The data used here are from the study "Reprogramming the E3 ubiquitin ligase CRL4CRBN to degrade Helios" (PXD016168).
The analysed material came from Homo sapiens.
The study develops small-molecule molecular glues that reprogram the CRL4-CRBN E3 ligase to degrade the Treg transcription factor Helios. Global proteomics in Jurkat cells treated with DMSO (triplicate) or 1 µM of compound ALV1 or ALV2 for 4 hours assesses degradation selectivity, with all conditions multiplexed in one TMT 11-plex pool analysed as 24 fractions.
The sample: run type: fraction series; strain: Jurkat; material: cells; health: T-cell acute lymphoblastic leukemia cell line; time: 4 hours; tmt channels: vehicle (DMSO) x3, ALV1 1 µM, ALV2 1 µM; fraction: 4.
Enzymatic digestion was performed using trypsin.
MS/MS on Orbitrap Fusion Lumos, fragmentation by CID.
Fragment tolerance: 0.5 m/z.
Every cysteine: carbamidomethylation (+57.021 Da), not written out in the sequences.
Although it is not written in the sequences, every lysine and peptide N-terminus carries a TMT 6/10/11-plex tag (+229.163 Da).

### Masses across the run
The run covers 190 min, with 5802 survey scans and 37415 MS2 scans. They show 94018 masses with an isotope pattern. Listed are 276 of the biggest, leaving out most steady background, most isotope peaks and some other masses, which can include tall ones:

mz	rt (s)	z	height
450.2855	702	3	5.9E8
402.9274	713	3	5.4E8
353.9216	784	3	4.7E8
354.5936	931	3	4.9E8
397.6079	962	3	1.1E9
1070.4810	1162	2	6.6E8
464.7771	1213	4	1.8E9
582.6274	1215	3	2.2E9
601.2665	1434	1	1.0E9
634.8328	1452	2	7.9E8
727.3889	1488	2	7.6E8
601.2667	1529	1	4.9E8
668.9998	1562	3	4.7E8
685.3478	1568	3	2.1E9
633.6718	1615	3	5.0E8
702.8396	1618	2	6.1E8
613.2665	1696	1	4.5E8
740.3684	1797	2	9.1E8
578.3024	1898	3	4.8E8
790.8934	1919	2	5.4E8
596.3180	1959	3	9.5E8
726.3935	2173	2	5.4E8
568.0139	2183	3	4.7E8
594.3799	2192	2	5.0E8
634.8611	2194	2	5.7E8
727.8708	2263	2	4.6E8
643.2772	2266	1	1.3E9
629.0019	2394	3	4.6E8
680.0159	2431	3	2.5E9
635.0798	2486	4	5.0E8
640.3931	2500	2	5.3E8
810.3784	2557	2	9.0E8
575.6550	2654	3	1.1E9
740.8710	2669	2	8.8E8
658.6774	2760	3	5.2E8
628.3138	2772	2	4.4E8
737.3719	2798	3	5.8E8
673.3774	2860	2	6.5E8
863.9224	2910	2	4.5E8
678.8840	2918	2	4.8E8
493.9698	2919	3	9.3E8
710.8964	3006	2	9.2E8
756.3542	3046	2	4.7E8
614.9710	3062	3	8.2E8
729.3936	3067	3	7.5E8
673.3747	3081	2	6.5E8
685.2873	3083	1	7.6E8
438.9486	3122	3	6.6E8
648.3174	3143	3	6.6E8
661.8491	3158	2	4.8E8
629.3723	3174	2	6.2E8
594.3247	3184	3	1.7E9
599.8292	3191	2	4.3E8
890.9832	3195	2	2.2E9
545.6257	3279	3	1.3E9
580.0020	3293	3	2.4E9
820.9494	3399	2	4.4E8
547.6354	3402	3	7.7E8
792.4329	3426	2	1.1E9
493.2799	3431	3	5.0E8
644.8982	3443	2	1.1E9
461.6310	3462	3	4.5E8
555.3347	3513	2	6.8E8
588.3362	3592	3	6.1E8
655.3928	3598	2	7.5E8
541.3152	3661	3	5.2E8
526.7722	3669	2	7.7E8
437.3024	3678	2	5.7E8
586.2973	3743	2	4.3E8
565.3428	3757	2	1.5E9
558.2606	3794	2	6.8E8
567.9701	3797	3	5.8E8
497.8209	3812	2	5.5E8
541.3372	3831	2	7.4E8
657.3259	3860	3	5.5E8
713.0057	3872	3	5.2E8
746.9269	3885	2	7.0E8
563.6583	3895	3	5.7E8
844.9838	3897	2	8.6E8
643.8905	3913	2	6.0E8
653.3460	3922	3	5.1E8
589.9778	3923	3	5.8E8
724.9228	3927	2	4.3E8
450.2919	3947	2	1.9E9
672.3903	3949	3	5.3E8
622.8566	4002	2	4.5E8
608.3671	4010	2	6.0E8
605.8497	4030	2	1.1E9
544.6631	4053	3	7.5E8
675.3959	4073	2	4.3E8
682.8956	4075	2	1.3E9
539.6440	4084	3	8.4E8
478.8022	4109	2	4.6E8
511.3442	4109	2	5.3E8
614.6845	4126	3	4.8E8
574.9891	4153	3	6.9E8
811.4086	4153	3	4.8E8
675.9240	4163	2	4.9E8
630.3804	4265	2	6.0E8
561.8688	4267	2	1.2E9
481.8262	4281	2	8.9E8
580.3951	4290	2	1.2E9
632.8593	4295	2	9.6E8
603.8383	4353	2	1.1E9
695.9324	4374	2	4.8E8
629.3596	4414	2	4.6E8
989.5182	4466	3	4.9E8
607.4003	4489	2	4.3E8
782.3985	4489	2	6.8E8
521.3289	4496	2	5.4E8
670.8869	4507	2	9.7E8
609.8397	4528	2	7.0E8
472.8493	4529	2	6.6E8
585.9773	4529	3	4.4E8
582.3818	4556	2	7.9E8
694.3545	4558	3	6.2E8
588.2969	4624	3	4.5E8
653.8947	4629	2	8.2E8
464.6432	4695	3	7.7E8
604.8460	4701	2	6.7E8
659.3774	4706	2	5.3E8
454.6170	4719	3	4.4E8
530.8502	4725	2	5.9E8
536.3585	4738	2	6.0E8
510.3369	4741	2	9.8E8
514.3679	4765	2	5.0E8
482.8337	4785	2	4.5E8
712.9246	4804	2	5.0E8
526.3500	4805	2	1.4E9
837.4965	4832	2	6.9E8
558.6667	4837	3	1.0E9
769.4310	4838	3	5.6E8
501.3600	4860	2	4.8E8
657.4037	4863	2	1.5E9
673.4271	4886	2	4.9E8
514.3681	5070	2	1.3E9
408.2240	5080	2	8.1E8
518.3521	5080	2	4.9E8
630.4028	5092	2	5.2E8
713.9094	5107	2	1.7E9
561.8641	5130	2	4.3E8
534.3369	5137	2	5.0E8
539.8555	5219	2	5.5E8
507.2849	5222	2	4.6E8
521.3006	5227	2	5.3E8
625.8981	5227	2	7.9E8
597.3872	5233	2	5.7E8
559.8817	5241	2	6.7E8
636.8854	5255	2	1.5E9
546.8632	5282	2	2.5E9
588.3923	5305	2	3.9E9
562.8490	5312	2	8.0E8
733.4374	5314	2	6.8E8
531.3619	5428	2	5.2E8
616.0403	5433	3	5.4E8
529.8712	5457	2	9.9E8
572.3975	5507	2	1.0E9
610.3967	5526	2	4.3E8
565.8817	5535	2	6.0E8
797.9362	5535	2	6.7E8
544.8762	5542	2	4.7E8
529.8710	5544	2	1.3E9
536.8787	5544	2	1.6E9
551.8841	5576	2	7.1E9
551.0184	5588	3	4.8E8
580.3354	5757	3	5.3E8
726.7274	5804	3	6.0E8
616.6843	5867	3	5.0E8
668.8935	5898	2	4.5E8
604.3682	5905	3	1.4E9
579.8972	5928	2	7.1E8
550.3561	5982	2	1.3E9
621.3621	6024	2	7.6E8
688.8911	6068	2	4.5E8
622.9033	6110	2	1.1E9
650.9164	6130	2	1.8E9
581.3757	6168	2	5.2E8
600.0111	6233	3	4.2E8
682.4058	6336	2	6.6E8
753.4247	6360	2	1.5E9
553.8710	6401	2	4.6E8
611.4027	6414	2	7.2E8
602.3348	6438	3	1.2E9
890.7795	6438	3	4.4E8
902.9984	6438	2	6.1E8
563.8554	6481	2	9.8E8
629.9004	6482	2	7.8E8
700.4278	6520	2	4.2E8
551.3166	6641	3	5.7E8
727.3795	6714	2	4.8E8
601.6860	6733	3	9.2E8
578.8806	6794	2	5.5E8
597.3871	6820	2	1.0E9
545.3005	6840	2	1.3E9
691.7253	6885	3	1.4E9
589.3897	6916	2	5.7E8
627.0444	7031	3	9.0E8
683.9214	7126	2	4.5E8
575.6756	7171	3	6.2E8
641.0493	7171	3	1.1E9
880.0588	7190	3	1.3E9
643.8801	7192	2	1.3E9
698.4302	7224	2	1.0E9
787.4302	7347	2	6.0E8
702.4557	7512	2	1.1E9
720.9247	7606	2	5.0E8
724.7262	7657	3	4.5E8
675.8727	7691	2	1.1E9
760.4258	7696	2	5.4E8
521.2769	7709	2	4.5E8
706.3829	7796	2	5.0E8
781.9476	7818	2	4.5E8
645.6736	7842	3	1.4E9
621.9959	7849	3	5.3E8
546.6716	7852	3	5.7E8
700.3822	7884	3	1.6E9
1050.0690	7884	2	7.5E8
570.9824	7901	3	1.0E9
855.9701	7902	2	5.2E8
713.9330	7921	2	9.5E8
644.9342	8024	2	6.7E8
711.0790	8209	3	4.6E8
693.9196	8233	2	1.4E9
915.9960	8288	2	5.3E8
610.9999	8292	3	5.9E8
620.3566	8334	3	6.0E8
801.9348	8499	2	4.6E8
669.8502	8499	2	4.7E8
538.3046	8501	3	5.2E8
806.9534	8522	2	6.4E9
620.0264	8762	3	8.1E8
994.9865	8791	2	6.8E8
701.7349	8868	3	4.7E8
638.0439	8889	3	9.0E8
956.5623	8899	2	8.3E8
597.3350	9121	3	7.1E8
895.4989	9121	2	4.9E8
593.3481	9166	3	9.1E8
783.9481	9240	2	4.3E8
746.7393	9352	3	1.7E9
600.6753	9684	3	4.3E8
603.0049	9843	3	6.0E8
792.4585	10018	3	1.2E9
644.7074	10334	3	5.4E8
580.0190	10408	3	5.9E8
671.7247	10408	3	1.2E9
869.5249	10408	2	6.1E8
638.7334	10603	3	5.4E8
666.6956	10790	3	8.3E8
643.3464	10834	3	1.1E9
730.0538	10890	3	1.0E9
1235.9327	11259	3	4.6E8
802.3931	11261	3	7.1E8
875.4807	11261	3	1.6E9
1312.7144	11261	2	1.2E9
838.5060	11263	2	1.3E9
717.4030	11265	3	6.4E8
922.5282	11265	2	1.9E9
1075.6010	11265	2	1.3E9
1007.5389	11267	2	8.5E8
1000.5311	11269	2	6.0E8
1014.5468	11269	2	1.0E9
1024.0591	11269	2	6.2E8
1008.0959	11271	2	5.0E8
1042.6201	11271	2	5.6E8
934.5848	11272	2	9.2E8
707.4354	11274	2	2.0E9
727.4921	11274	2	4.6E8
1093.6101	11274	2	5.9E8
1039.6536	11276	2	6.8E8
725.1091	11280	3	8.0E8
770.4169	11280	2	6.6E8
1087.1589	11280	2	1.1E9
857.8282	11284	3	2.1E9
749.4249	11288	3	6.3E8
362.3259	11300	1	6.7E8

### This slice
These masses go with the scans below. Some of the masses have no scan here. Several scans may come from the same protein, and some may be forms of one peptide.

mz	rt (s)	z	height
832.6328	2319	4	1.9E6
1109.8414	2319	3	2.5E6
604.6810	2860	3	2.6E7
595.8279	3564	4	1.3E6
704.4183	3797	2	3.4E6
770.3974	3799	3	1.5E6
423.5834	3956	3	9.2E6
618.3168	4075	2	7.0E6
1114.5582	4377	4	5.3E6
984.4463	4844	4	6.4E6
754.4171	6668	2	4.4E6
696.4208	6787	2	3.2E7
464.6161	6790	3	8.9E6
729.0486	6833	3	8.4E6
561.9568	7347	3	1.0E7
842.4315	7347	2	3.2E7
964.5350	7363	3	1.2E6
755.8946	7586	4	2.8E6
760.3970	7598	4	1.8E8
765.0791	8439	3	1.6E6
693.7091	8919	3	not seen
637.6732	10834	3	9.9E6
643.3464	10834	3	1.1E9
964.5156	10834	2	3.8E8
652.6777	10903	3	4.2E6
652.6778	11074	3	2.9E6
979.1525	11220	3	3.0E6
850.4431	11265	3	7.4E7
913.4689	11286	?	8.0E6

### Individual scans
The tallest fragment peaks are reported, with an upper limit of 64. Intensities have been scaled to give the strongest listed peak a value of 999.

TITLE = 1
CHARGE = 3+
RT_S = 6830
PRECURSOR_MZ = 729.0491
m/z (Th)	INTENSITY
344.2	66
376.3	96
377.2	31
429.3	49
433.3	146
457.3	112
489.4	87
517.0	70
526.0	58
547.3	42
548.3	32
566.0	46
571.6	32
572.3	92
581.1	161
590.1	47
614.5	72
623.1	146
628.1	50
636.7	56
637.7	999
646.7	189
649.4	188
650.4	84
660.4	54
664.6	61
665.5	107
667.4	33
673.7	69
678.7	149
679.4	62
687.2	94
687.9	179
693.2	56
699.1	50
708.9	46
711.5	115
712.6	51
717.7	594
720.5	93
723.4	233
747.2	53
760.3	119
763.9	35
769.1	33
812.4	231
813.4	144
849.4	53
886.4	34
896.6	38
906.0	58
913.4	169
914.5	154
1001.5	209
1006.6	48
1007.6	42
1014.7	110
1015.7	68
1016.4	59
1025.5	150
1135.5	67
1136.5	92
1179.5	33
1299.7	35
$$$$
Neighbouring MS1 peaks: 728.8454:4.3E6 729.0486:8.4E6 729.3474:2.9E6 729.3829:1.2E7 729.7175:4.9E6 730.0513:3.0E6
Possible identities:
#1 FGILSNCNHTYCLK [very high]
Annotation: prec-H2O+++ = 723.4, y4 = 812.4, y3 = 649.4, y5 = 913.4, y4 13C = 813.4, b11-NH3++ or b11-H2O++ = 760.3, y5++ = 457.3, y1 = 376.3, b10++ = 687.2, y2 = 489.4, y3 13C = 650.4, b8 = 1135.5, y6++ = 526.0, b9++ = 636.7, b4 = 660.4, b3 = 547.3, b11++ = 769.1

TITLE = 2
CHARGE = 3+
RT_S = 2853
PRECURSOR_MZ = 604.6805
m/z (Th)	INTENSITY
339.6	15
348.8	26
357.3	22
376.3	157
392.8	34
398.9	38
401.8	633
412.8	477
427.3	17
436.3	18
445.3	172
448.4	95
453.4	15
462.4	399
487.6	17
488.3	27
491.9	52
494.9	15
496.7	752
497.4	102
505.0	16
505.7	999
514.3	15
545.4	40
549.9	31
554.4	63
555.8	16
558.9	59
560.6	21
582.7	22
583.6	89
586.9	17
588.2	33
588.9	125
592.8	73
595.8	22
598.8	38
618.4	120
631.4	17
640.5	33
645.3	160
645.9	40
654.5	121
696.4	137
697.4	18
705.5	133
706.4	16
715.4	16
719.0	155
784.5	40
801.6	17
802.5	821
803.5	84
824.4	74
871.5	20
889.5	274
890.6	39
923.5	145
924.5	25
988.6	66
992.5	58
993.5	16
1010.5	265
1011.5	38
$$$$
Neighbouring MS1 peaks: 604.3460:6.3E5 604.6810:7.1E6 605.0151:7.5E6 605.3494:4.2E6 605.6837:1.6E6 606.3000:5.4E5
Possible identities:
#1 EHSLQVSPSLEK [very high]
Annotation: b7++ = 505.7, y5 = 802.5, b7-H2O++ = 496.7, y5++ = 401.8, b5++ = 412.8, b6++ = 462.4, y6 = 889.5, b7 = 1010.5, y6++ = 445.3, b10-H2O++ = 645.3, y1 = 376.3, b11++ = 719.0, b6 = 923.5, b4 = 696.4, y4 = 705.5, b9-H2O++ = 588.9, b10++ = 654.5, y3 = 618.4, y5 13C = 803.5, b5 = 824.4, y7 = 988.6, b8++ = 554.4, y8++ = 558.9, y5-H2O = 784.5, y6 13C = 890.6, b7 13C = 1011.5, y2-NH3 = 488.3, b4++ = 348.8, b6 13C = 924.5, b4 13C = 697.4, y4 13C = 706.4

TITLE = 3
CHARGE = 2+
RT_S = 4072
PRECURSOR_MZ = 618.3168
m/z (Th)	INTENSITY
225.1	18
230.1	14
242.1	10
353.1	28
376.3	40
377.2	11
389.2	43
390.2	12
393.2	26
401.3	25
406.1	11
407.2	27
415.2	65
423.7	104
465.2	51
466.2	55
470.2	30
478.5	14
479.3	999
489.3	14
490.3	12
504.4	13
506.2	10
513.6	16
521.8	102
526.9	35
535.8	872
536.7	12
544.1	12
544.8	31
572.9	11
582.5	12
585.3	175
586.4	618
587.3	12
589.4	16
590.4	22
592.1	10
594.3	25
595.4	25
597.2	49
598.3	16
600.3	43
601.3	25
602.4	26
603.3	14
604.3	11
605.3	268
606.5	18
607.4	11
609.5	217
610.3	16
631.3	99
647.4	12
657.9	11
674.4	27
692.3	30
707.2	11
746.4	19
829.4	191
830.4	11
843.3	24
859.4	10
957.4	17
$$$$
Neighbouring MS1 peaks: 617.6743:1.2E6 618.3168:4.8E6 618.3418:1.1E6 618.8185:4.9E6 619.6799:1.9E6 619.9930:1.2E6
Possible identities:
#1 YPDSHQLF [very high]
Annotation: b6++ = 479.3, b7++ = 535.8, b3 = 605.3, prec-H2O++ = 609.5, b5 = 829.4, y5 = 631.3, b5++ = 415.2, y3-H2O = 389.2, b4 = 692.3, y3 = 407.2, b4-H2O = 674.4, b1 = 393.2, y7 = 843.3, b3 13C = 606.5, b5 13C = 830.4

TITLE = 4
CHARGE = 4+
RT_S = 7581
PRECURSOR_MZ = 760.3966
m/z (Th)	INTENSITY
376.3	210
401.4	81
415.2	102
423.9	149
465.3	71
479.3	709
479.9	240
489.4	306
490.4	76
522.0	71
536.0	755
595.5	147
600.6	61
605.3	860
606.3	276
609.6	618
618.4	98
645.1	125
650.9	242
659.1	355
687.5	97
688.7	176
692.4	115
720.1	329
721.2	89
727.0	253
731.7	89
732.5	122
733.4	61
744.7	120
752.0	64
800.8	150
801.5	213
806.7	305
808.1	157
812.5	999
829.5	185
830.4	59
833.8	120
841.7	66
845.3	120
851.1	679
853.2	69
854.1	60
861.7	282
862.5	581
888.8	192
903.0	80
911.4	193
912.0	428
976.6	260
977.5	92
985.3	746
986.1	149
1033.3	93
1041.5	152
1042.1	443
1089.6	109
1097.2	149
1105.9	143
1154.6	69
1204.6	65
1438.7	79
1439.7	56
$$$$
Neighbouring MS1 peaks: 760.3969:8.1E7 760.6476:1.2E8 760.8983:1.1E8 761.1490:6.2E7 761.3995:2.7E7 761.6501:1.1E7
Compared with scan 3, the neutral mass is about 1802.94 Da heavier. The peaks in common include scan 3's b3, b4, b5, b5++, b6++ and b7++.
Possible identities:
#1 YPDSHQLFVGNLPHDIDENELK [very high]
Annotation: y19+++ = 812.5, b3 = 605.3, b7++ = 536.0, y15++ = 985.3, b6++ = 479.3, b8++ = 609.6, b9++ = 659.1, y10++ = 720.1, y2 = 489.4, b3 13C = 606.3, y6 = 976.6, b17+++ = 727.0, y1 = 376.3, y14++ = 911.4, b21+++ = 888.8, b5 = 829.5, b16+++ or y16-H2O+++ = 688.7, b19+++ = 808.1, y16++ = 1041.5, b12++ = 800.8, y17++ = 1105.9, y4 = 732.5, b11++ = 744.7, y12++ = 833.8, b4 = 692.4, y7 = 1089.6, b5++ = 415.2, y3 = 618.4, b10++ = 687.5, y6 13C = 977.5, y10 = 1438.7, y8 = 1204.6, y4 13C = 733.4, b5 13C = 830.4, y10 13C = 1439.7

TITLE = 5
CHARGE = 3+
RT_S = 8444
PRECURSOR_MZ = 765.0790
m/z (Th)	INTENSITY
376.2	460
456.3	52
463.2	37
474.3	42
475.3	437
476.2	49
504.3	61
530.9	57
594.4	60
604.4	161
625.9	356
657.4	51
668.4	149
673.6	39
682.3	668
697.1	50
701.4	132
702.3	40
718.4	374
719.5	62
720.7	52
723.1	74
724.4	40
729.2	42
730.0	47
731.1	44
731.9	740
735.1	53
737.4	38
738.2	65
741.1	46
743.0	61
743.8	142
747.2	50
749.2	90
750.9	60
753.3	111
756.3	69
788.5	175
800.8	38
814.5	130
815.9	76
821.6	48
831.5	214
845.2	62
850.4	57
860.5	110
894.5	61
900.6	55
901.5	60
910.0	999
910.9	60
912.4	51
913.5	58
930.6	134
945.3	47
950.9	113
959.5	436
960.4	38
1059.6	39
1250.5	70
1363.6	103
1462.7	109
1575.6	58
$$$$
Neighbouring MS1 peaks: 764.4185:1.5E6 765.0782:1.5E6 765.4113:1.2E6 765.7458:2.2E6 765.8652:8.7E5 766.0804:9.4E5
Possible identities:
#1 EEMLQM[+15.9949]QDIVLNEVK [low]
#2 EEM[+15.9949]LQMQDIVLNEVK [very low]
Annotation (best match): b13++ = 910.0, b10++ = 731.9, b9++ = 682.3, y1 = 376.2, y2 = 475.3, b14++ = 959.5, y4 = 718.4, b8++ = 625.9, y5 = 831.5, b11++ = 788.5, y3 = 604.4, y6 = 930.6, y4-NH3 = 701.4, y5-NH3 = 814.5, b14-H2O++ or b14-NH3++ = 950.9, b5 = 860.5, b10 = 1462.7, b9 = 1363.6, b8 = 1250.5, y4 13C = 719.5, y13-H2O++ = 894.5, y2 13C = 476.2, y4-NH3 13C = 702.3

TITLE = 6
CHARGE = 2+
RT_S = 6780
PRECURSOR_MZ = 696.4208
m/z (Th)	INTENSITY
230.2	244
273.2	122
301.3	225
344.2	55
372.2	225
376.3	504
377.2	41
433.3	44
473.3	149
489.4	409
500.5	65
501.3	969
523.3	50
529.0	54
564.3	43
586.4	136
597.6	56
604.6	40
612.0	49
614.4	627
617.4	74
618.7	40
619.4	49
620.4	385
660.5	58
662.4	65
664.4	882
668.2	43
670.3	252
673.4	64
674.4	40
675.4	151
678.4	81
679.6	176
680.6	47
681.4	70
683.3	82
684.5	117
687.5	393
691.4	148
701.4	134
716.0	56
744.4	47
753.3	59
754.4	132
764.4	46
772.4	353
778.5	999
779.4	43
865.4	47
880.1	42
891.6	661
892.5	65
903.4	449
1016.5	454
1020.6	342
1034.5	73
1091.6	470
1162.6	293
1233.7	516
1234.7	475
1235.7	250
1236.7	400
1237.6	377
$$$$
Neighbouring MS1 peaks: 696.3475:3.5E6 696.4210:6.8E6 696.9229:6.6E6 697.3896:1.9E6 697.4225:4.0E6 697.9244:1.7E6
Possible identities:
#1 AAEISAMLK [very high]
Annotation: y5 = 778.5, b3 = 501.3, y6 = 891.6, b4 = 614.4, y1 = 376.3, y8 = 1091.6, b8 = 1016.5, b7 = 903.4, y2 = 489.4, prec-H2O++ = 687.5, y3 = 620.4, b6 = 772.4, y7 = 1020.6, b2 = 372.2, b1 = 301.3, a3 = 473.3, y4 = 691.4, a4 = 586.4, b5 = 701.4, b6-H2O = 754.4, a1 = 273.2, b5-H2O = 683.3, y6 13C = 892.5, a2 = 344.2, a6 = 744.4, y5 13C = 779.4, y1 13C = 377.2

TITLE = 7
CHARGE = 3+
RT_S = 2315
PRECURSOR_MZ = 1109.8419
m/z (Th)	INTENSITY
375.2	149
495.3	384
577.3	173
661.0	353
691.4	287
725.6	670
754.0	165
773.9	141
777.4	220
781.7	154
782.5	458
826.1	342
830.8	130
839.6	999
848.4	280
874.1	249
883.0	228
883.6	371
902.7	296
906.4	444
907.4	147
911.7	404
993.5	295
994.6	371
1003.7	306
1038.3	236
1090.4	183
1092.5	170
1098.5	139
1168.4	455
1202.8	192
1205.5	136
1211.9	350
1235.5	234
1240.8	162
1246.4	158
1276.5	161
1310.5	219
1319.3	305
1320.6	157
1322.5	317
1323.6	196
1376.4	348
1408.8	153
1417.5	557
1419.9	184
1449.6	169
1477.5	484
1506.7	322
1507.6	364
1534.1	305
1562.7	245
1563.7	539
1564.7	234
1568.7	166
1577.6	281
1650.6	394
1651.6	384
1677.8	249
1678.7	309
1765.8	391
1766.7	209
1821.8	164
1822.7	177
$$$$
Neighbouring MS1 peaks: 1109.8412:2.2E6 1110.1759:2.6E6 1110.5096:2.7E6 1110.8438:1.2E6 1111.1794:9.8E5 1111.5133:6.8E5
Possible identities:
#1 HQPGQAGGGWDELDSGPSSQNSSQNSDLSR [very high]
Annotation: b14++ = 839.6, b12++ = 725.6, y28++ = 1417.5, y15 = 1563.7, b27++ = 1477.5, y15++ = 782.5, b21++ = 1168.4, y8 = 906.4, b16++ = 911.7, y16 = 1650.6, y17 = 1765.8, y16 13C = 1651.6, b2 = 495.3, y17++ = 883.6, b18-H2O++ = 994.6, y14 13C = 1507.6, b11++ = 661.0, y23++ or b22++ = 1211.9, b25++ = 1376.4, y16++ = 826.1, y14 = 1506.7, y12 = 1322.5, b14 13C = 1678.7, b18++ = 1003.7, b28++ = 1534.1, b24++ = 1319.3, y9 = 993.5, y6 = 691.4, b29++ = 1577.6, b6 = 848.4, b14 = 1677.8, b15-H2O++ = 874.1, b13 = 1562.7, y11 = 1235.5, y15 13C = 1564.7, b15++ = 883.0, b5 = 777.4, y17 13C = 1766.7, y12 13C = 1323.6, b26++ = 1419.9, y10-NH3 = 1090.4, b16 13C = 1822.7, y5 = 577.3, b12 = 1449.6, y14++ = 754.0, b16 = 1821.8, y24++ = 1240.8, y25++ = 1276.5, b11 = 1320.6, y3 = 375.2, y8 13C = 907.4, b10 = 1205.5

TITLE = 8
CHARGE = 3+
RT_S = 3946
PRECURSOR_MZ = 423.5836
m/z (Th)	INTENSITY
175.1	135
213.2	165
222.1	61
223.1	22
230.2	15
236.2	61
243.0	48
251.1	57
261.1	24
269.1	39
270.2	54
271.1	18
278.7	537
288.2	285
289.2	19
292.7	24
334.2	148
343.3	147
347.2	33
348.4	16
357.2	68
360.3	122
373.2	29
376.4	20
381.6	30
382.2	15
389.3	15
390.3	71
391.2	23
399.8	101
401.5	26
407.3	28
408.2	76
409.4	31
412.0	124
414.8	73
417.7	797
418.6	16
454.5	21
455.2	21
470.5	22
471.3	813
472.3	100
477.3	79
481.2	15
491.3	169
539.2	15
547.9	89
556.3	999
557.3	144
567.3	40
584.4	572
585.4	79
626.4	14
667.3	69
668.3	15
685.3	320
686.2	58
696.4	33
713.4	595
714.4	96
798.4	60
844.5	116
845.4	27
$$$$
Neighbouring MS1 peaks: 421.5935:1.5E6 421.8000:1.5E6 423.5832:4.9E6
Possible identities:
#1 LQLEMHLR [very high]
Annotation: y4 = 556.3, b2 = 471.3, prec-H2O+++ = 417.7, b4 = 713.4, b3 = 584.4, y4++ = 278.7, y5 = 685.3, y2 = 288.2, b6++ = 491.3, y3++ = 213.2, y5-H2O++ = 334.2, b1 or y5++ = 343.3, y4 13C = 557.3, y1 = 175.1, b5 = 844.5, y6++ = 399.8, b2 13C = 472.3, b4 13C = 714.4, b7++ = 547.9, b3 13C = 585.4, y3-NH3 = 408.2, b4++ = 357.2, y6 = 798.4, y5 13C = 686.2, b3-NH3 = 567.3, b4-NH3 = 696.4, y3-H2O = 407.3, b5 13C = 845.4

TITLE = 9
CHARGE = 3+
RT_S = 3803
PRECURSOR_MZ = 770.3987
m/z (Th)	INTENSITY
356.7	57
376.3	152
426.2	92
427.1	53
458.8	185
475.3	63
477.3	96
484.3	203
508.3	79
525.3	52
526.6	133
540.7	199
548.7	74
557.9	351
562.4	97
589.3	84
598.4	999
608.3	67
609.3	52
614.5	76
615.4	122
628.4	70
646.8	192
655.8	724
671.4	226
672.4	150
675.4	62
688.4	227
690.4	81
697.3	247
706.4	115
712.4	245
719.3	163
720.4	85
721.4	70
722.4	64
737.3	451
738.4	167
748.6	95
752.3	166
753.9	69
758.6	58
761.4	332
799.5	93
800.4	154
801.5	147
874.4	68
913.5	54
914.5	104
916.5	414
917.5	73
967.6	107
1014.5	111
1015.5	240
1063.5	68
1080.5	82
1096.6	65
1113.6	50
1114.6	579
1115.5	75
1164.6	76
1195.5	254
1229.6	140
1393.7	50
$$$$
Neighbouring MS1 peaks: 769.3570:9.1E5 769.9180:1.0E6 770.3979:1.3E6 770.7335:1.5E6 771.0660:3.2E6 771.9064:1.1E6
Possible identities:
#1 CAHNPTGIDPTPEQWK [very high]
Annotation: b9++ or b3 = 598.4, y7 = 1114.6, b12-H2O++ or b12-NH3++ = 737.3, y5 = 916.5, y7++ = 557.9, b9 = 1195.5, b11++ = 697.3, b4 = 712.4, b11-H2O++ = 688.4, b7++ = 484.3, b8++ = 540.7, b10++ = 646.8, y5++ = 458.8, y1 = 376.3, y8 = 1229.6, y8++ = 615.4, b15++ or b7 = 967.6, y2 = 562.4, y12++ = 799.5, b9-H2O++ = 589.3, b8 = 1080.5, y3 = 690.4, y7 13C = 1115.5, y5 13C = 917.5, b14++ = 874.4, b8-NH3 = 1063.5, y7-H2O = 1096.6, b4++ = 356.7, b11 = 1393.7

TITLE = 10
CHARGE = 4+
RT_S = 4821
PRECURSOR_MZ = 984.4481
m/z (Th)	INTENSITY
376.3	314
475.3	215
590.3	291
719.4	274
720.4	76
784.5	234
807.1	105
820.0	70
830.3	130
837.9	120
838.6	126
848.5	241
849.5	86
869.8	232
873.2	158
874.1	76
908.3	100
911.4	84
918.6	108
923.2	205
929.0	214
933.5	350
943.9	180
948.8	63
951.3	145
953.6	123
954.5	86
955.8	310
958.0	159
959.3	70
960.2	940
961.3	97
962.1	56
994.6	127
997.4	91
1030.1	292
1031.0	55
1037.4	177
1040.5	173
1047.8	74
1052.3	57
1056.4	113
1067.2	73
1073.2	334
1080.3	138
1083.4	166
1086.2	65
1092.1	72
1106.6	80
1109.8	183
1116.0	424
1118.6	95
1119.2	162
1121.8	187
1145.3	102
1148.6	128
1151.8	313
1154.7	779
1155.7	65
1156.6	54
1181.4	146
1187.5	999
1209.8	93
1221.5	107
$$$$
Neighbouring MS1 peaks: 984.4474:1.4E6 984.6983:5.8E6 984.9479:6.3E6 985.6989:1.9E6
Possible identities: no reliable match

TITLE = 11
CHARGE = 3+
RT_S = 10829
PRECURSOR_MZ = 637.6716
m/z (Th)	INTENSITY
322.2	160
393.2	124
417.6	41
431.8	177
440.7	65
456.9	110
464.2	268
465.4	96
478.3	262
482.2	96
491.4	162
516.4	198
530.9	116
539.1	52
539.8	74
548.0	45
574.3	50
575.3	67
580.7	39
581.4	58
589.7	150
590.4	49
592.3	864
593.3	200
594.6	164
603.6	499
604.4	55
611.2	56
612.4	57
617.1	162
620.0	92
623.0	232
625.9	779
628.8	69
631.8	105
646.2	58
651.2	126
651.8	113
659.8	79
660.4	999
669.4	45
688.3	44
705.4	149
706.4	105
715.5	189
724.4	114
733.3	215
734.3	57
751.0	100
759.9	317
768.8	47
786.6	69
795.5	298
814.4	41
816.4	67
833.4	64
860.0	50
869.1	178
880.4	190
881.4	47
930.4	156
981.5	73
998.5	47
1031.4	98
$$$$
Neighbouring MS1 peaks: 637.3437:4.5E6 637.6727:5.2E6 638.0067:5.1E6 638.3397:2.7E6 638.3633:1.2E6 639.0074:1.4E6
Possible identities:
#1 FTPGTFTN[-17.0265]QIQAAFR [high]
Annotation: b10++ = 660.4, y5 = 592.3, b9++ = 603.6, b12++ = 759.9, b13++ = 795.5, y4 = 464.2, b2 = 478.3, b5 = 733.3, y5 13C = 593.3, y9++ = 516.4, b6 = 880.4, b11-H2O++ or b5-H2O = 715.5, b14++ = 869.1, b7++ = 491.4, y2 = 322.2, y8 = 930.4, y10++ = 589.7, y6 = 705.4, y3 = 393.2, b8-H2O++ = 530.9, b11++ = 724.4, b12-H2O++ = 751.0, y9 = 1031.4, b7-H2O++ = 482.2, b8++ = 539.8, b7 = 981.5, y7-NH3 = 816.4, y7 = 833.4, b5 13C = 734.3, b14-H2O++ = 860.0, y5-H2O = 574.3, b6 13C = 881.4, y6-NH3 = 688.3

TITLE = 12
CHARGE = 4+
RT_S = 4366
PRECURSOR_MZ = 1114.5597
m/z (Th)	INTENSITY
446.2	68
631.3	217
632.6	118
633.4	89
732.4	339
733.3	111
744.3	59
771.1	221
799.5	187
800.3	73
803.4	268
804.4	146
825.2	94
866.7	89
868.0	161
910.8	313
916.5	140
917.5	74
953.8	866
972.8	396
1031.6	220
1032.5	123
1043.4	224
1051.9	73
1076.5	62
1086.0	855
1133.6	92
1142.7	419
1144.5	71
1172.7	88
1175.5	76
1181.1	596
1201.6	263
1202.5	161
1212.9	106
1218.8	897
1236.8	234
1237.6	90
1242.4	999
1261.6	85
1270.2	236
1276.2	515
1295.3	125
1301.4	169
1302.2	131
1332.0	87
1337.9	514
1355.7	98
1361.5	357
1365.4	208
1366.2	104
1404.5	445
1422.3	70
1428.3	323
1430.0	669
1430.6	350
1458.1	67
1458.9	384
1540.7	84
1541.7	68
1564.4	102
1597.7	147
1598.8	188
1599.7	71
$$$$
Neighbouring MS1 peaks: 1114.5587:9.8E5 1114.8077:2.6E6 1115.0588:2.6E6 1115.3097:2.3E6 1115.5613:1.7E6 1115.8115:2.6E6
Possible identities:
#1 QEGPEHKPGPSEPSSVQLEEQEGPNQGLDLATGQAEAR [very high]
Annotation: b22+++ = 953.8, b22++ = 1430.0, b36+++ = 1404.5, b28+++ = 1142.7, b23+++ = 972.8, y7 = 732.4, b21+++ = 910.8, y8 = 803.4, y12 = 1201.6, b19++ = 1236.8, y15++ = 771.1, y10 = 1031.6, y6 = 631.3, b21++ = 1365.4, y16++ = 799.5, b20++ = 1301.4, y12 13C = 1202.5, b20+++ = 868.0, y16 = 1597.7, y8 13C = 804.4, y9 = 916.5, y10 13C = 1032.5, y7 13C = 733.3, b12++ = 866.7, y24-H2O++ = 1261.6, y15 = 1540.7, y9 13C = 917.5, b16++ = 1051.9, y11 = 1144.5, y4 = 446.2, y15 13C = 1541.7, b23++ = 1458.1

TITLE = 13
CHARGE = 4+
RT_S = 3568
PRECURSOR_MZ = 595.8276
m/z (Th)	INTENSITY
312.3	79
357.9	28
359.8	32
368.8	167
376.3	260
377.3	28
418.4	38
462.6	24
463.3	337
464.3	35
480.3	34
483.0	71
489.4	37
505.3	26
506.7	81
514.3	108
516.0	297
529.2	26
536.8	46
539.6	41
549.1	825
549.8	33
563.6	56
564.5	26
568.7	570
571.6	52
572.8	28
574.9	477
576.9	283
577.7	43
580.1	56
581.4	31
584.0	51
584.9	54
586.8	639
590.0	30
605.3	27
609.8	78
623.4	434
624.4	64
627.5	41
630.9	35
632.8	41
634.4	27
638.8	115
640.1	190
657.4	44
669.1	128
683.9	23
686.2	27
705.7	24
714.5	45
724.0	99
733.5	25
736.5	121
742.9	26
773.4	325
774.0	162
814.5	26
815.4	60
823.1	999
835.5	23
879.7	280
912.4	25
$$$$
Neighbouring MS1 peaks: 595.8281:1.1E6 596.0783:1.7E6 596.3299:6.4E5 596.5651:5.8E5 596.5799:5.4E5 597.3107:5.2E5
Possible identities:
#1 AHVSPHEM[+15.9949]LQAVVLCSK [high]
Annotation: b13++ = 823.1, b13+++ = 549.1, y3 = 623.4, y2 = 463.3, b12++ = 773.4, b12+++ = 516.0, b14++ = 879.7, y1 = 376.3, b15+++ = 640.1, y4++ = 368.8, b16+++ = 669.1, y4 = 736.5, b11++ = 724.0, y2 13C = 464.3, y1 13C = 377.3, y3-H2O = 605.3, y5 = 835.5

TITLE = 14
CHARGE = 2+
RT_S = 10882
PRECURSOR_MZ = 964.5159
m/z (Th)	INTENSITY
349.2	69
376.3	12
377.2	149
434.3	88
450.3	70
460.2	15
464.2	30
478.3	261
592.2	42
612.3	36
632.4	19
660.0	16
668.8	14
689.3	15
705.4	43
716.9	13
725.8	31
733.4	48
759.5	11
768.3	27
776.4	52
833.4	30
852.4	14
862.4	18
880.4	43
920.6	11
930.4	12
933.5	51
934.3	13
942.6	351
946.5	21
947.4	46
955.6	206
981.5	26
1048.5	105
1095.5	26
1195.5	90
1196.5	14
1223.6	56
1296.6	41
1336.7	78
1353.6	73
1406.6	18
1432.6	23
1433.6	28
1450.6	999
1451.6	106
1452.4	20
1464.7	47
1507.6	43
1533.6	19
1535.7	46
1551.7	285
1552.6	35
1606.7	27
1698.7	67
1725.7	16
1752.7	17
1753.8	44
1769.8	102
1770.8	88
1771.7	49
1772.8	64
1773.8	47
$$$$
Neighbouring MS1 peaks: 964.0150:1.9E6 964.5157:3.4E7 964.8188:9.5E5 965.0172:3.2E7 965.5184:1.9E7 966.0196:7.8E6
Against scan 11, this peptide measures about 17.02 Da heavier. The peaks in common include scan 11's b2, b5, b6, b7, y4, y5 and y7. Shifted by that mass: scan 11's y8 to 947.4, y9 to 1048.5.
Possible identities:
#1 FTPGTFTNQIQAAFR [very high]
Annotation: y13 = 1450.6, y14 = 1551.7, b2 = 478.3, prec-H2O++ = 955.6, b1 = 377.2, y13 13C = 1451.6, y9 = 1048.5, y10 = 1195.5, y12 = 1353.6, a2 = 450.3, a1 = 349.2, b9 = 1223.6, y14++ = 776.4, b5 = 733.4, b11 = 1464.7, y8 = 947.4, b12 = 1535.7, b14 = 1753.8, b6 = 880.4, y5 = 592.2, y11 = 1296.6, y14 13C = 1552.6, y13++ = 725.8, y4 = 464.2, y7 = 833.4, y13-NH3 = 1433.6, b13 = 1606.7, b8 = 1095.5, b7 = 981.5, y13-H2O = 1432.6, b6-H2O = 862.4, b2-H2O = 460.2, y10 13C = 1196.5

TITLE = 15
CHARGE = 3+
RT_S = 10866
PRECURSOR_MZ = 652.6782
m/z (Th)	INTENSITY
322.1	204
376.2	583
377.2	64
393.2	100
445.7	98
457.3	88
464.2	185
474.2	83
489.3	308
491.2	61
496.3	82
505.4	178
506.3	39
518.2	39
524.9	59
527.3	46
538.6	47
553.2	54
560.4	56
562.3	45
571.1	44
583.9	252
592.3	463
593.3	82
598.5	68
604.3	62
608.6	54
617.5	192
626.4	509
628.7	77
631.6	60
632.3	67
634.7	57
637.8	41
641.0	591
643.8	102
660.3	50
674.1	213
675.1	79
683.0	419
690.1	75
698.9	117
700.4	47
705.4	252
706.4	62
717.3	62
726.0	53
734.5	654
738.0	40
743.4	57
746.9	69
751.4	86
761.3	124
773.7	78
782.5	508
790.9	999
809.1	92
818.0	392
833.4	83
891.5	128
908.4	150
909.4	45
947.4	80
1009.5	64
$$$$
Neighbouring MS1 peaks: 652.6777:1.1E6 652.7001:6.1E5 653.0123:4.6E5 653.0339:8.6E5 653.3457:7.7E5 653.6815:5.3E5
Possible identities: unknown

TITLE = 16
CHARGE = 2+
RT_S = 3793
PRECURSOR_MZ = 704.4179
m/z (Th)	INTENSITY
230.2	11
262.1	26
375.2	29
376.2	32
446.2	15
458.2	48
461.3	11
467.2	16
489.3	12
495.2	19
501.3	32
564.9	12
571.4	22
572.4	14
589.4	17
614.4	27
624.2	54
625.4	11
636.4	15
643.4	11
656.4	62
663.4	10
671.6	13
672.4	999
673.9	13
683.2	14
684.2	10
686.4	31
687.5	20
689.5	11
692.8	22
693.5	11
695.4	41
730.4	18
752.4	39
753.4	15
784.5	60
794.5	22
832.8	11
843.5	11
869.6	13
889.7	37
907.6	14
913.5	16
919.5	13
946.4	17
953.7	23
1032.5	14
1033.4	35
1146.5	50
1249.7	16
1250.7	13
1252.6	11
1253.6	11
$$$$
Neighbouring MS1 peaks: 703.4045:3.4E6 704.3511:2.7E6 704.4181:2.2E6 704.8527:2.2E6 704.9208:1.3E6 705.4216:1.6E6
Compared with scan 6, this peptide measures about 15.99 Da heavier. The peaks in common include that scan's b3, b4 and y1. Shifted by that mass: that scan's y5 to 794.5.
Possible identities:
#1 AAEISAM[+15.9949]LK [high]
Annotation: prec-H2O++ = 695.4, y6-H2O = 889.7, b3 = 501.3, y1 = 376.2, b4 = 614.4, y5 = 794.5

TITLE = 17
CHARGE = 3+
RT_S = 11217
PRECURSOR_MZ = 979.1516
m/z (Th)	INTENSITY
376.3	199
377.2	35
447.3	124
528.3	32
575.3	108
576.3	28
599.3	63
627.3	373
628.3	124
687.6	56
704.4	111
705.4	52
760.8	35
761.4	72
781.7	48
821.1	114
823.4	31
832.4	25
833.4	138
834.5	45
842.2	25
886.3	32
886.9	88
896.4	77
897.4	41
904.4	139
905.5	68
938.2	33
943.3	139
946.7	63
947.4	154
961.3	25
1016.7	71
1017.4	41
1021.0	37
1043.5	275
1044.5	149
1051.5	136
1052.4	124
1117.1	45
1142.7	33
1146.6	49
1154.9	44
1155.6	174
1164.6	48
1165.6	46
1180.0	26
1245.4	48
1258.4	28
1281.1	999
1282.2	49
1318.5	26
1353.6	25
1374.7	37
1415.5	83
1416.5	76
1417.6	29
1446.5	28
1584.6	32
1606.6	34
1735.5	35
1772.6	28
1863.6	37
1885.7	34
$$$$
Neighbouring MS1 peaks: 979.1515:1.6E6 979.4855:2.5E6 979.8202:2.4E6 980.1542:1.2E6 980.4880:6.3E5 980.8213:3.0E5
Possible identities:
#1 SPNVPGDFPDCPAGMLFAEEQAK [very high]
Annotation: b22++ = 1281.1, b4 = 627.3, b8 = 1043.5, y1 = 376.3, y15++ = 947.4, b8 13C = 1044.5, b16++ = 943.3, y6 = 904.4, y5 = 833.4, y7 = 1051.5, y2 = 447.3, b4 13C = 628.3, b14++ = 821.1, y4 = 704.4, y3 = 575.3, b11 = 1415.5, b7 = 896.4, b11 13C = 1416.5, b17++ = 1016.7, y6 13C = 905.5, a4 = 599.3, y4 13C = 705.4, y8 = 1164.6, y5 13C = 834.5, y19++ = 1154.9, b7 13C = 897.4, y16++ = 1021.0, y12++ = 760.8, y1 13C = 377.2, b3 = 528.3, y3 13C = 576.3

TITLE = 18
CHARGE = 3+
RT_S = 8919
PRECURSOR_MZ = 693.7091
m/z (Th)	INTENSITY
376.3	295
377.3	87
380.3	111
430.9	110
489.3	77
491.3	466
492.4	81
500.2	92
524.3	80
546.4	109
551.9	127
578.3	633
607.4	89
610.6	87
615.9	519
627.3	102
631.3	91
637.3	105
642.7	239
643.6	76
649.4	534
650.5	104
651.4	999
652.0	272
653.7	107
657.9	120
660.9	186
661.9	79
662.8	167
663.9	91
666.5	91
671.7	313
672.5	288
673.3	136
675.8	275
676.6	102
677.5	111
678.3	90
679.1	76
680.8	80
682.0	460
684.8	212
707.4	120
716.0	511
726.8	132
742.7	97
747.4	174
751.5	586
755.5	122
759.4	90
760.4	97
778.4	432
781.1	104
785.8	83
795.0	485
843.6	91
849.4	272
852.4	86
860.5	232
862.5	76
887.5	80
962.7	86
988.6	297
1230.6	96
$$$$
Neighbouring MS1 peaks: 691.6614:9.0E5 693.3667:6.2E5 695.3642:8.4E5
Possible identities:
#1 AFLDALQNQAEASS[+27.9949]K [high]
Annotation: b10++ = 651.4, y3 = 578.3, b12++ = 751.5, y4 = 649.4, b9++ = 615.9, b11++ = 716.0, b13++ = 795.0, y2 = 491.3, y5 = 778.4, b7 = 988.6, y1 = 376.3, y6 = 849.4, b6 = 860.5, b5 = 747.4, b8++ = 551.9, y8++ = 546.4, y4 13C = 650.5, b9 = 1230.6, y4-H2O = 631.3, y9++ = 610.6, y1 13C = 377.3, b14++ = 852.4, y2 13C = 492.4, y7++ = 489.3

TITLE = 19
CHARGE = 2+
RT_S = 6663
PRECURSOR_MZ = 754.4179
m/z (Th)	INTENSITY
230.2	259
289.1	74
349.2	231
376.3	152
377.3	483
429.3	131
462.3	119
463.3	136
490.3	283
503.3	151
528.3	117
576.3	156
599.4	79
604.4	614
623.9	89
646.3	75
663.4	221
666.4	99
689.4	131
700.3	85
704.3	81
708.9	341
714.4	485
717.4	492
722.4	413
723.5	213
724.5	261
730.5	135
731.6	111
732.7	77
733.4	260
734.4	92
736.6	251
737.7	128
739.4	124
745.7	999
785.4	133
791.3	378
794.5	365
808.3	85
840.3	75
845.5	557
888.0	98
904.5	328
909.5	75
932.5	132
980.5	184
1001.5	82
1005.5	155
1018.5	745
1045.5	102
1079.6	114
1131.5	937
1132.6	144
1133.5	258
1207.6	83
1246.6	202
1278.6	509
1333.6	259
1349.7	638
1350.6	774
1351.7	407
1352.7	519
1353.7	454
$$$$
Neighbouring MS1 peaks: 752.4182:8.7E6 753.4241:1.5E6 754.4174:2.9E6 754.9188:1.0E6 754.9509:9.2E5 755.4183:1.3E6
Possible identities:
#1 FLNIQCQLSR [very high]
Annotation: prec-H2O++ = 745.7, y9 = 1131.5, y8 = 1018.5, b3 = 604.4, b5 = 845.5, b4 = 717.4, b1 = 377.3, y6 = 791.3, y7 = 904.5, b2 = 490.3, b9 = 1333.6, b7 = 1133.5, a1 = 349.2, y5 = 663.4, b8 = 1246.6, a3 = 576.3, b6 = 1005.5, y4 = 503.3, y9 13C = 1132.6, a4 = 689.4, a2 = 462.3, y8-NH3 = 1001.5, y5-NH3 = 646.3

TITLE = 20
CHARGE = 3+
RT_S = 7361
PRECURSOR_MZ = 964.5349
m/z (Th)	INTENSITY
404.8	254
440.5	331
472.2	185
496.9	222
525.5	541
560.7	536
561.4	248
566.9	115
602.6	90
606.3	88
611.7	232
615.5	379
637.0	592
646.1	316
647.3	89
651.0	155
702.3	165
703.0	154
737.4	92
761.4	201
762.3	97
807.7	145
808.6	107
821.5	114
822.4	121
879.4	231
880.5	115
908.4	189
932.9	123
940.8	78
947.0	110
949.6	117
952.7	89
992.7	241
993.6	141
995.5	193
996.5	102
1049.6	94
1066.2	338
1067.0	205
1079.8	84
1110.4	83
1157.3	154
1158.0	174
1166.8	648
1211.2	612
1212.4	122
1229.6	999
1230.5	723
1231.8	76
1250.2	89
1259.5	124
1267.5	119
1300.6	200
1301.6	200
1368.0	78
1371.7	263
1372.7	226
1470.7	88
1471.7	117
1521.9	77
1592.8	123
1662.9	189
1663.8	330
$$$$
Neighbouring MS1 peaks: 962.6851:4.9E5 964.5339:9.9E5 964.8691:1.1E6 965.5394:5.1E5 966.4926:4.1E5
Possible identities:
#1 ELPPAAAIGATSLVAAPHSSSSSPSK [very high]
Annotation: y10 = 1229.6, y10 13C = 1230.5, b23++ = 1166.8, b9++ = 525.5, y10++ = 615.5, b7++ = 440.5, y12 = 1371.7, b19++ or b8 = 992.7, b7 = 879.4, y12 13C = 1372.7, b8++ = 496.9, y11 = 1300.6, y11 13C = 1301.6, y8 = 995.5, b16 = 1662.9, y7 = 908.4, b2 = 472.2, y11++ = 651.0, y24+++ = 807.7, y25++ = 1267.5, y9++ = 566.9, y6 = 821.5, y8 13C = 996.5, b9 = 1049.6, b5 = 737.4, y4 = 647.3, y13 = 1470.7, b21++ = 1079.8, b18-NH3++ = 940.8

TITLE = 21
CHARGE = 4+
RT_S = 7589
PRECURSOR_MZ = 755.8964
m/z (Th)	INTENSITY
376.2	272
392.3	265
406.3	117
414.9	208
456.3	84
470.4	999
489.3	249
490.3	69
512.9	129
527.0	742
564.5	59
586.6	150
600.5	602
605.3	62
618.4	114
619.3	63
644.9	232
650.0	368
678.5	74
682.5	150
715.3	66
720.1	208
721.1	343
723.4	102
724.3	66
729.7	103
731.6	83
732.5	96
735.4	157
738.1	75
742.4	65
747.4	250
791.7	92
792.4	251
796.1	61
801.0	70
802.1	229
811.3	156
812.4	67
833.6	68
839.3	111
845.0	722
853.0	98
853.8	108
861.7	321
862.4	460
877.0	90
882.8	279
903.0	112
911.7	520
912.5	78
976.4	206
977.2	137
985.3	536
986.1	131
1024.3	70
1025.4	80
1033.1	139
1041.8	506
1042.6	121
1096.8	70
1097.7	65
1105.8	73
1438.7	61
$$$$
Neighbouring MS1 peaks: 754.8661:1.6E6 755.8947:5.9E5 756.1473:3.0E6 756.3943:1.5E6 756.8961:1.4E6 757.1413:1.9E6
Relative to scan 4, the neutral mass is about 18.00 Da lighter. Shared peaks include scan 4's y6, y10, y10++, y12++, y14++, y15++, y16++ and y17++. Moved by the same mass, divided by the ion's charge: scan 4's b5 to 811.3, b5++ to 406.3, b6++ to 470.4, b7++ to 527.0, b8++ to 600.5.
Possible identities:
#1 YPDS[-18.0106]HQLFVGNLPHDIDENELK [low]
#2 YPD[-18.0106]SHQLFVGNLPHDIDENELK [very low]
Annotation (best match): b6++ = 470.4, b7++ = 527.0, b8++ = 600.5, y15++ = 985.3, y14++ = 911.7, y16++ = 1041.8, y13++ = 862.4, b9++ = 650.0, b17+++ = 721.1, y1 = 376.2, y2 = 489.3, b15+++ = 644.9, y10++ = 720.1, y6 = 976.4, b11++ = 735.4, b5 = 811.3, b16+++ = 682.5, b5++ = 406.3, y3 = 618.4, y13-H2O++ = 853.0, y4 = 732.5, b10++ = 678.5, y17++ = 1105.8, y12++ = 833.6, b5 13C = 812.4, b3 = 605.3, y10 = 1438.7

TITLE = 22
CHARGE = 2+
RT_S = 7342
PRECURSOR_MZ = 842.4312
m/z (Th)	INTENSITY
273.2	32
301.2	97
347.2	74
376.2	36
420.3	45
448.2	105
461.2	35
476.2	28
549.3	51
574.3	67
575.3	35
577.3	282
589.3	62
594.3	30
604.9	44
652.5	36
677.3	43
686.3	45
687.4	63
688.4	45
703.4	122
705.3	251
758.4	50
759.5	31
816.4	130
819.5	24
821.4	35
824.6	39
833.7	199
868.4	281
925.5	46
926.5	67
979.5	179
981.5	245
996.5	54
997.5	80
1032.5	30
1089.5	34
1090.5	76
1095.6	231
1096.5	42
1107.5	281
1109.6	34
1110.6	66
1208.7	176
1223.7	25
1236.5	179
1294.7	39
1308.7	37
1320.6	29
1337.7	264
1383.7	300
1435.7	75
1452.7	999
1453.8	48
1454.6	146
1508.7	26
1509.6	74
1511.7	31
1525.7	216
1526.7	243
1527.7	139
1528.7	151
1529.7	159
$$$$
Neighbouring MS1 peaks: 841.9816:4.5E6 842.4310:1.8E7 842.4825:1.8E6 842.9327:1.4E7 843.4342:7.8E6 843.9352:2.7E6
Possible identities:
#1 AFEQYLNLEDGR [very high]
Annotation: b10 = 1452.7, y11 = 1383.7, b3 = 577.3, y9 = 1107.5, b5 = 868.4, b9 = 1337.7, b4 = 705.3, b6 = 981.5, b7 = 1095.6, prec-H2O++ = 833.7, y10 = 1236.5, y8 = 979.5, b8 = 1208.7, y7 = 816.4, y6 = 703.4, b2 = 448.2, b1 = 301.2, y9-NH3 = 1090.5, b10-NH3 = 1435.7, b11 = 1509.6, y3 = 347.2, b4-H2O = 687.4, y5 = 589.3, a3 = 549.3, b10 13C = 1453.8, a2 = 420.3, y6-NH3 = 686.3, a4 = 677.3, b7 13C = 1096.5, y9-H2O = 1089.5, a1 = 273.2, b9-NH3 = 1320.6, y4 = 476.2

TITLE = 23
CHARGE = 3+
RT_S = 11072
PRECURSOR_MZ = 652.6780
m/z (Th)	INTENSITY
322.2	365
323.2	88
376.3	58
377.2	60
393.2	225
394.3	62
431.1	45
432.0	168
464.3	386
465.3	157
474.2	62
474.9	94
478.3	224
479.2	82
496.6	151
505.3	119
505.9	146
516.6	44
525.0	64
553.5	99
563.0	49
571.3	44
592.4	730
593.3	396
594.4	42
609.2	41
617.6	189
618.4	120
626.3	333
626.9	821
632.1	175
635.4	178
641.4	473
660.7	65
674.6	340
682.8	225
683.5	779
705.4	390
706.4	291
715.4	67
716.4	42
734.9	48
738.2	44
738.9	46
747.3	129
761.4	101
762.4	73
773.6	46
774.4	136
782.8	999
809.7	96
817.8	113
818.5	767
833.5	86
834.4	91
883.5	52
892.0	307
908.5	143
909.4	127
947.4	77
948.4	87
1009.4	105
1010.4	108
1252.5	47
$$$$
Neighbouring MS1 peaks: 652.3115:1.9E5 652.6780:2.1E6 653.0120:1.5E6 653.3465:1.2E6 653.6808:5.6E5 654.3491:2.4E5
Compared with scan 14, this peptide measures about 27.99 Da heavier. Shared peaks include that scan's b1, b2, y4, y5, y7 and y8. Shifted by that mass: that scan's b5 to 761.4, b6 to 908.5, b7 to 1009.4.
Possible identities:
#1 FTPGT[+27.9949]FTNQIQAAFR [moderate]
#2 FTPGTFT[+27.9949]NQIQAAFR [very low]
#3 FT[+27.9949]PGTFTNQIQAAFR [very low]
Annotation (best match): b12++ = 782.8, y5 = 592.4, y6 = 705.4, y4 = 464.3, y2 = 322.2, b9++ = 626.3, y3 = 393.2, b2 = 478.3, b9-H2O++ = 617.6, y4 13C = 465.3, b6 = 908.5, b11++ = 747.3, b7++ = 505.3, b13++ = 817.8, b7 = 1009.4, b5 = 761.4, b8-H2O++ = 553.5, y7 = 833.5, b2 13C = 479.2, y8 = 947.4, y9++ = 525.0, y3 13C = 394.3, y8++ = 474.2, b1 = 377.2, y3-NH3 = 376.3, b12-H2O++ = 773.6

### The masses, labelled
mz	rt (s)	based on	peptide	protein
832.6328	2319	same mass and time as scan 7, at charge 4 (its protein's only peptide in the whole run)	HQPGQAGGGWDELDSGPSSQNSSQNSDLSR	TEPSIN (rests on one peptide)
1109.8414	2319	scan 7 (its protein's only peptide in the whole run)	HQPGQAGGGWDELDSGPSSQNSSQNSDLSR	TEPSIN (rests on one peptide)
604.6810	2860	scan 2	EHSLQVSPSLEK	KIF20A
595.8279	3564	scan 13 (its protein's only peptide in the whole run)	AHVSPHEM[+15.9949]LQAVVLCSK	USP39 (rests on one peptide)
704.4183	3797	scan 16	AAEISAM[+15.9949]LK	POP1
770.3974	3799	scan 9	CAHNPTGIDPTPEQWK	GOT1
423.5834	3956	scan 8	LQLEMHLR	KIF20A
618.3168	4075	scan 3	YPDSHQLF	G3BP2
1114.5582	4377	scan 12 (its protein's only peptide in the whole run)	QEGPEHKPGPSEPSSVQLEEQEGPNQGLDLATGQAEAR	CCDC88B (rests on one peptide)
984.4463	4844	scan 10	unlabelled	-
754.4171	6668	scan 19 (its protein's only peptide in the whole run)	FLNIQCQLSR	ERI1 (rests on one peptide)
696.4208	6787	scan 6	AAEISAMLK	POP1
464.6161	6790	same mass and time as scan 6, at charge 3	AAEISAMLK	POP1
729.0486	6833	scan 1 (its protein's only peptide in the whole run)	FGILSNCNHTYCLK	MKRN1 (rests on one peptide)
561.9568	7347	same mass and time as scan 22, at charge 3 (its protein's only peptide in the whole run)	AFEQYLNLEDGR	TBC1D7 (rests on one peptide)
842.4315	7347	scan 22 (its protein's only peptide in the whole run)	AFEQYLNLEDGR	TBC1D7 (rests on one peptide)
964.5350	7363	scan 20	ELPPAAAIGATSLVAAPHSSSSSPSK	GAPVD1
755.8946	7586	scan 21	YPDS[-18.0106]HQLFVGNLPHDIDENELK (site uncertain)	G3BP2
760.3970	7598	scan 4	YPDSHQLFVGNLPHDIDENELK	G3BP2
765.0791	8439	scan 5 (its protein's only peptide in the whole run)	EEMLQM[+15.9949]QDIVLNEVK (site uncertain)	POLB (rests on one peptide)
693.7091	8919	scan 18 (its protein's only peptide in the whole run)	AFLDALQNQAEASS[+27.9949]K	TRAP1 (rests on one peptide)
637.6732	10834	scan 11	FTPGTFTN[-17.0265]QIQAAFR	RPSA
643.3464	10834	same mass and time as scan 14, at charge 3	FTPGTFTNQIQAAFR	RPSA
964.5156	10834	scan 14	FTPGTFTNQIQAAFR	RPSA
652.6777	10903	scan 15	unlabelled	-
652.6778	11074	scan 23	FTPGT[+27.9949]FTNQIQAAFR (site uncertain)	RPSA
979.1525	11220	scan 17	SPNVPGDFPDCPAGMLFAEEQAK	POP1
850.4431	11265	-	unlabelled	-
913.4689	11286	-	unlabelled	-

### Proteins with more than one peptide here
- Scans 2 and 8: 2 peptides of Kinesin-like protein KIF20A (KIF20A, O95235). These scans cover residues 526-537 and 582-589 of its 890 residues.
- Scans 3, 4 and 21: 2 peptides of Ras GTPase-activating protein-binding protein 2 (G3BP2, Q9UN86). These scans cover residues 327-348 of its 482 residues.
- Scans 6, 16 and 17: 2 peptides of Ribonucleases P/MRP protein subunit POP1 (POP1, Q99575). These scans cover residues 112-120 and 656-678 of its 1024 residues.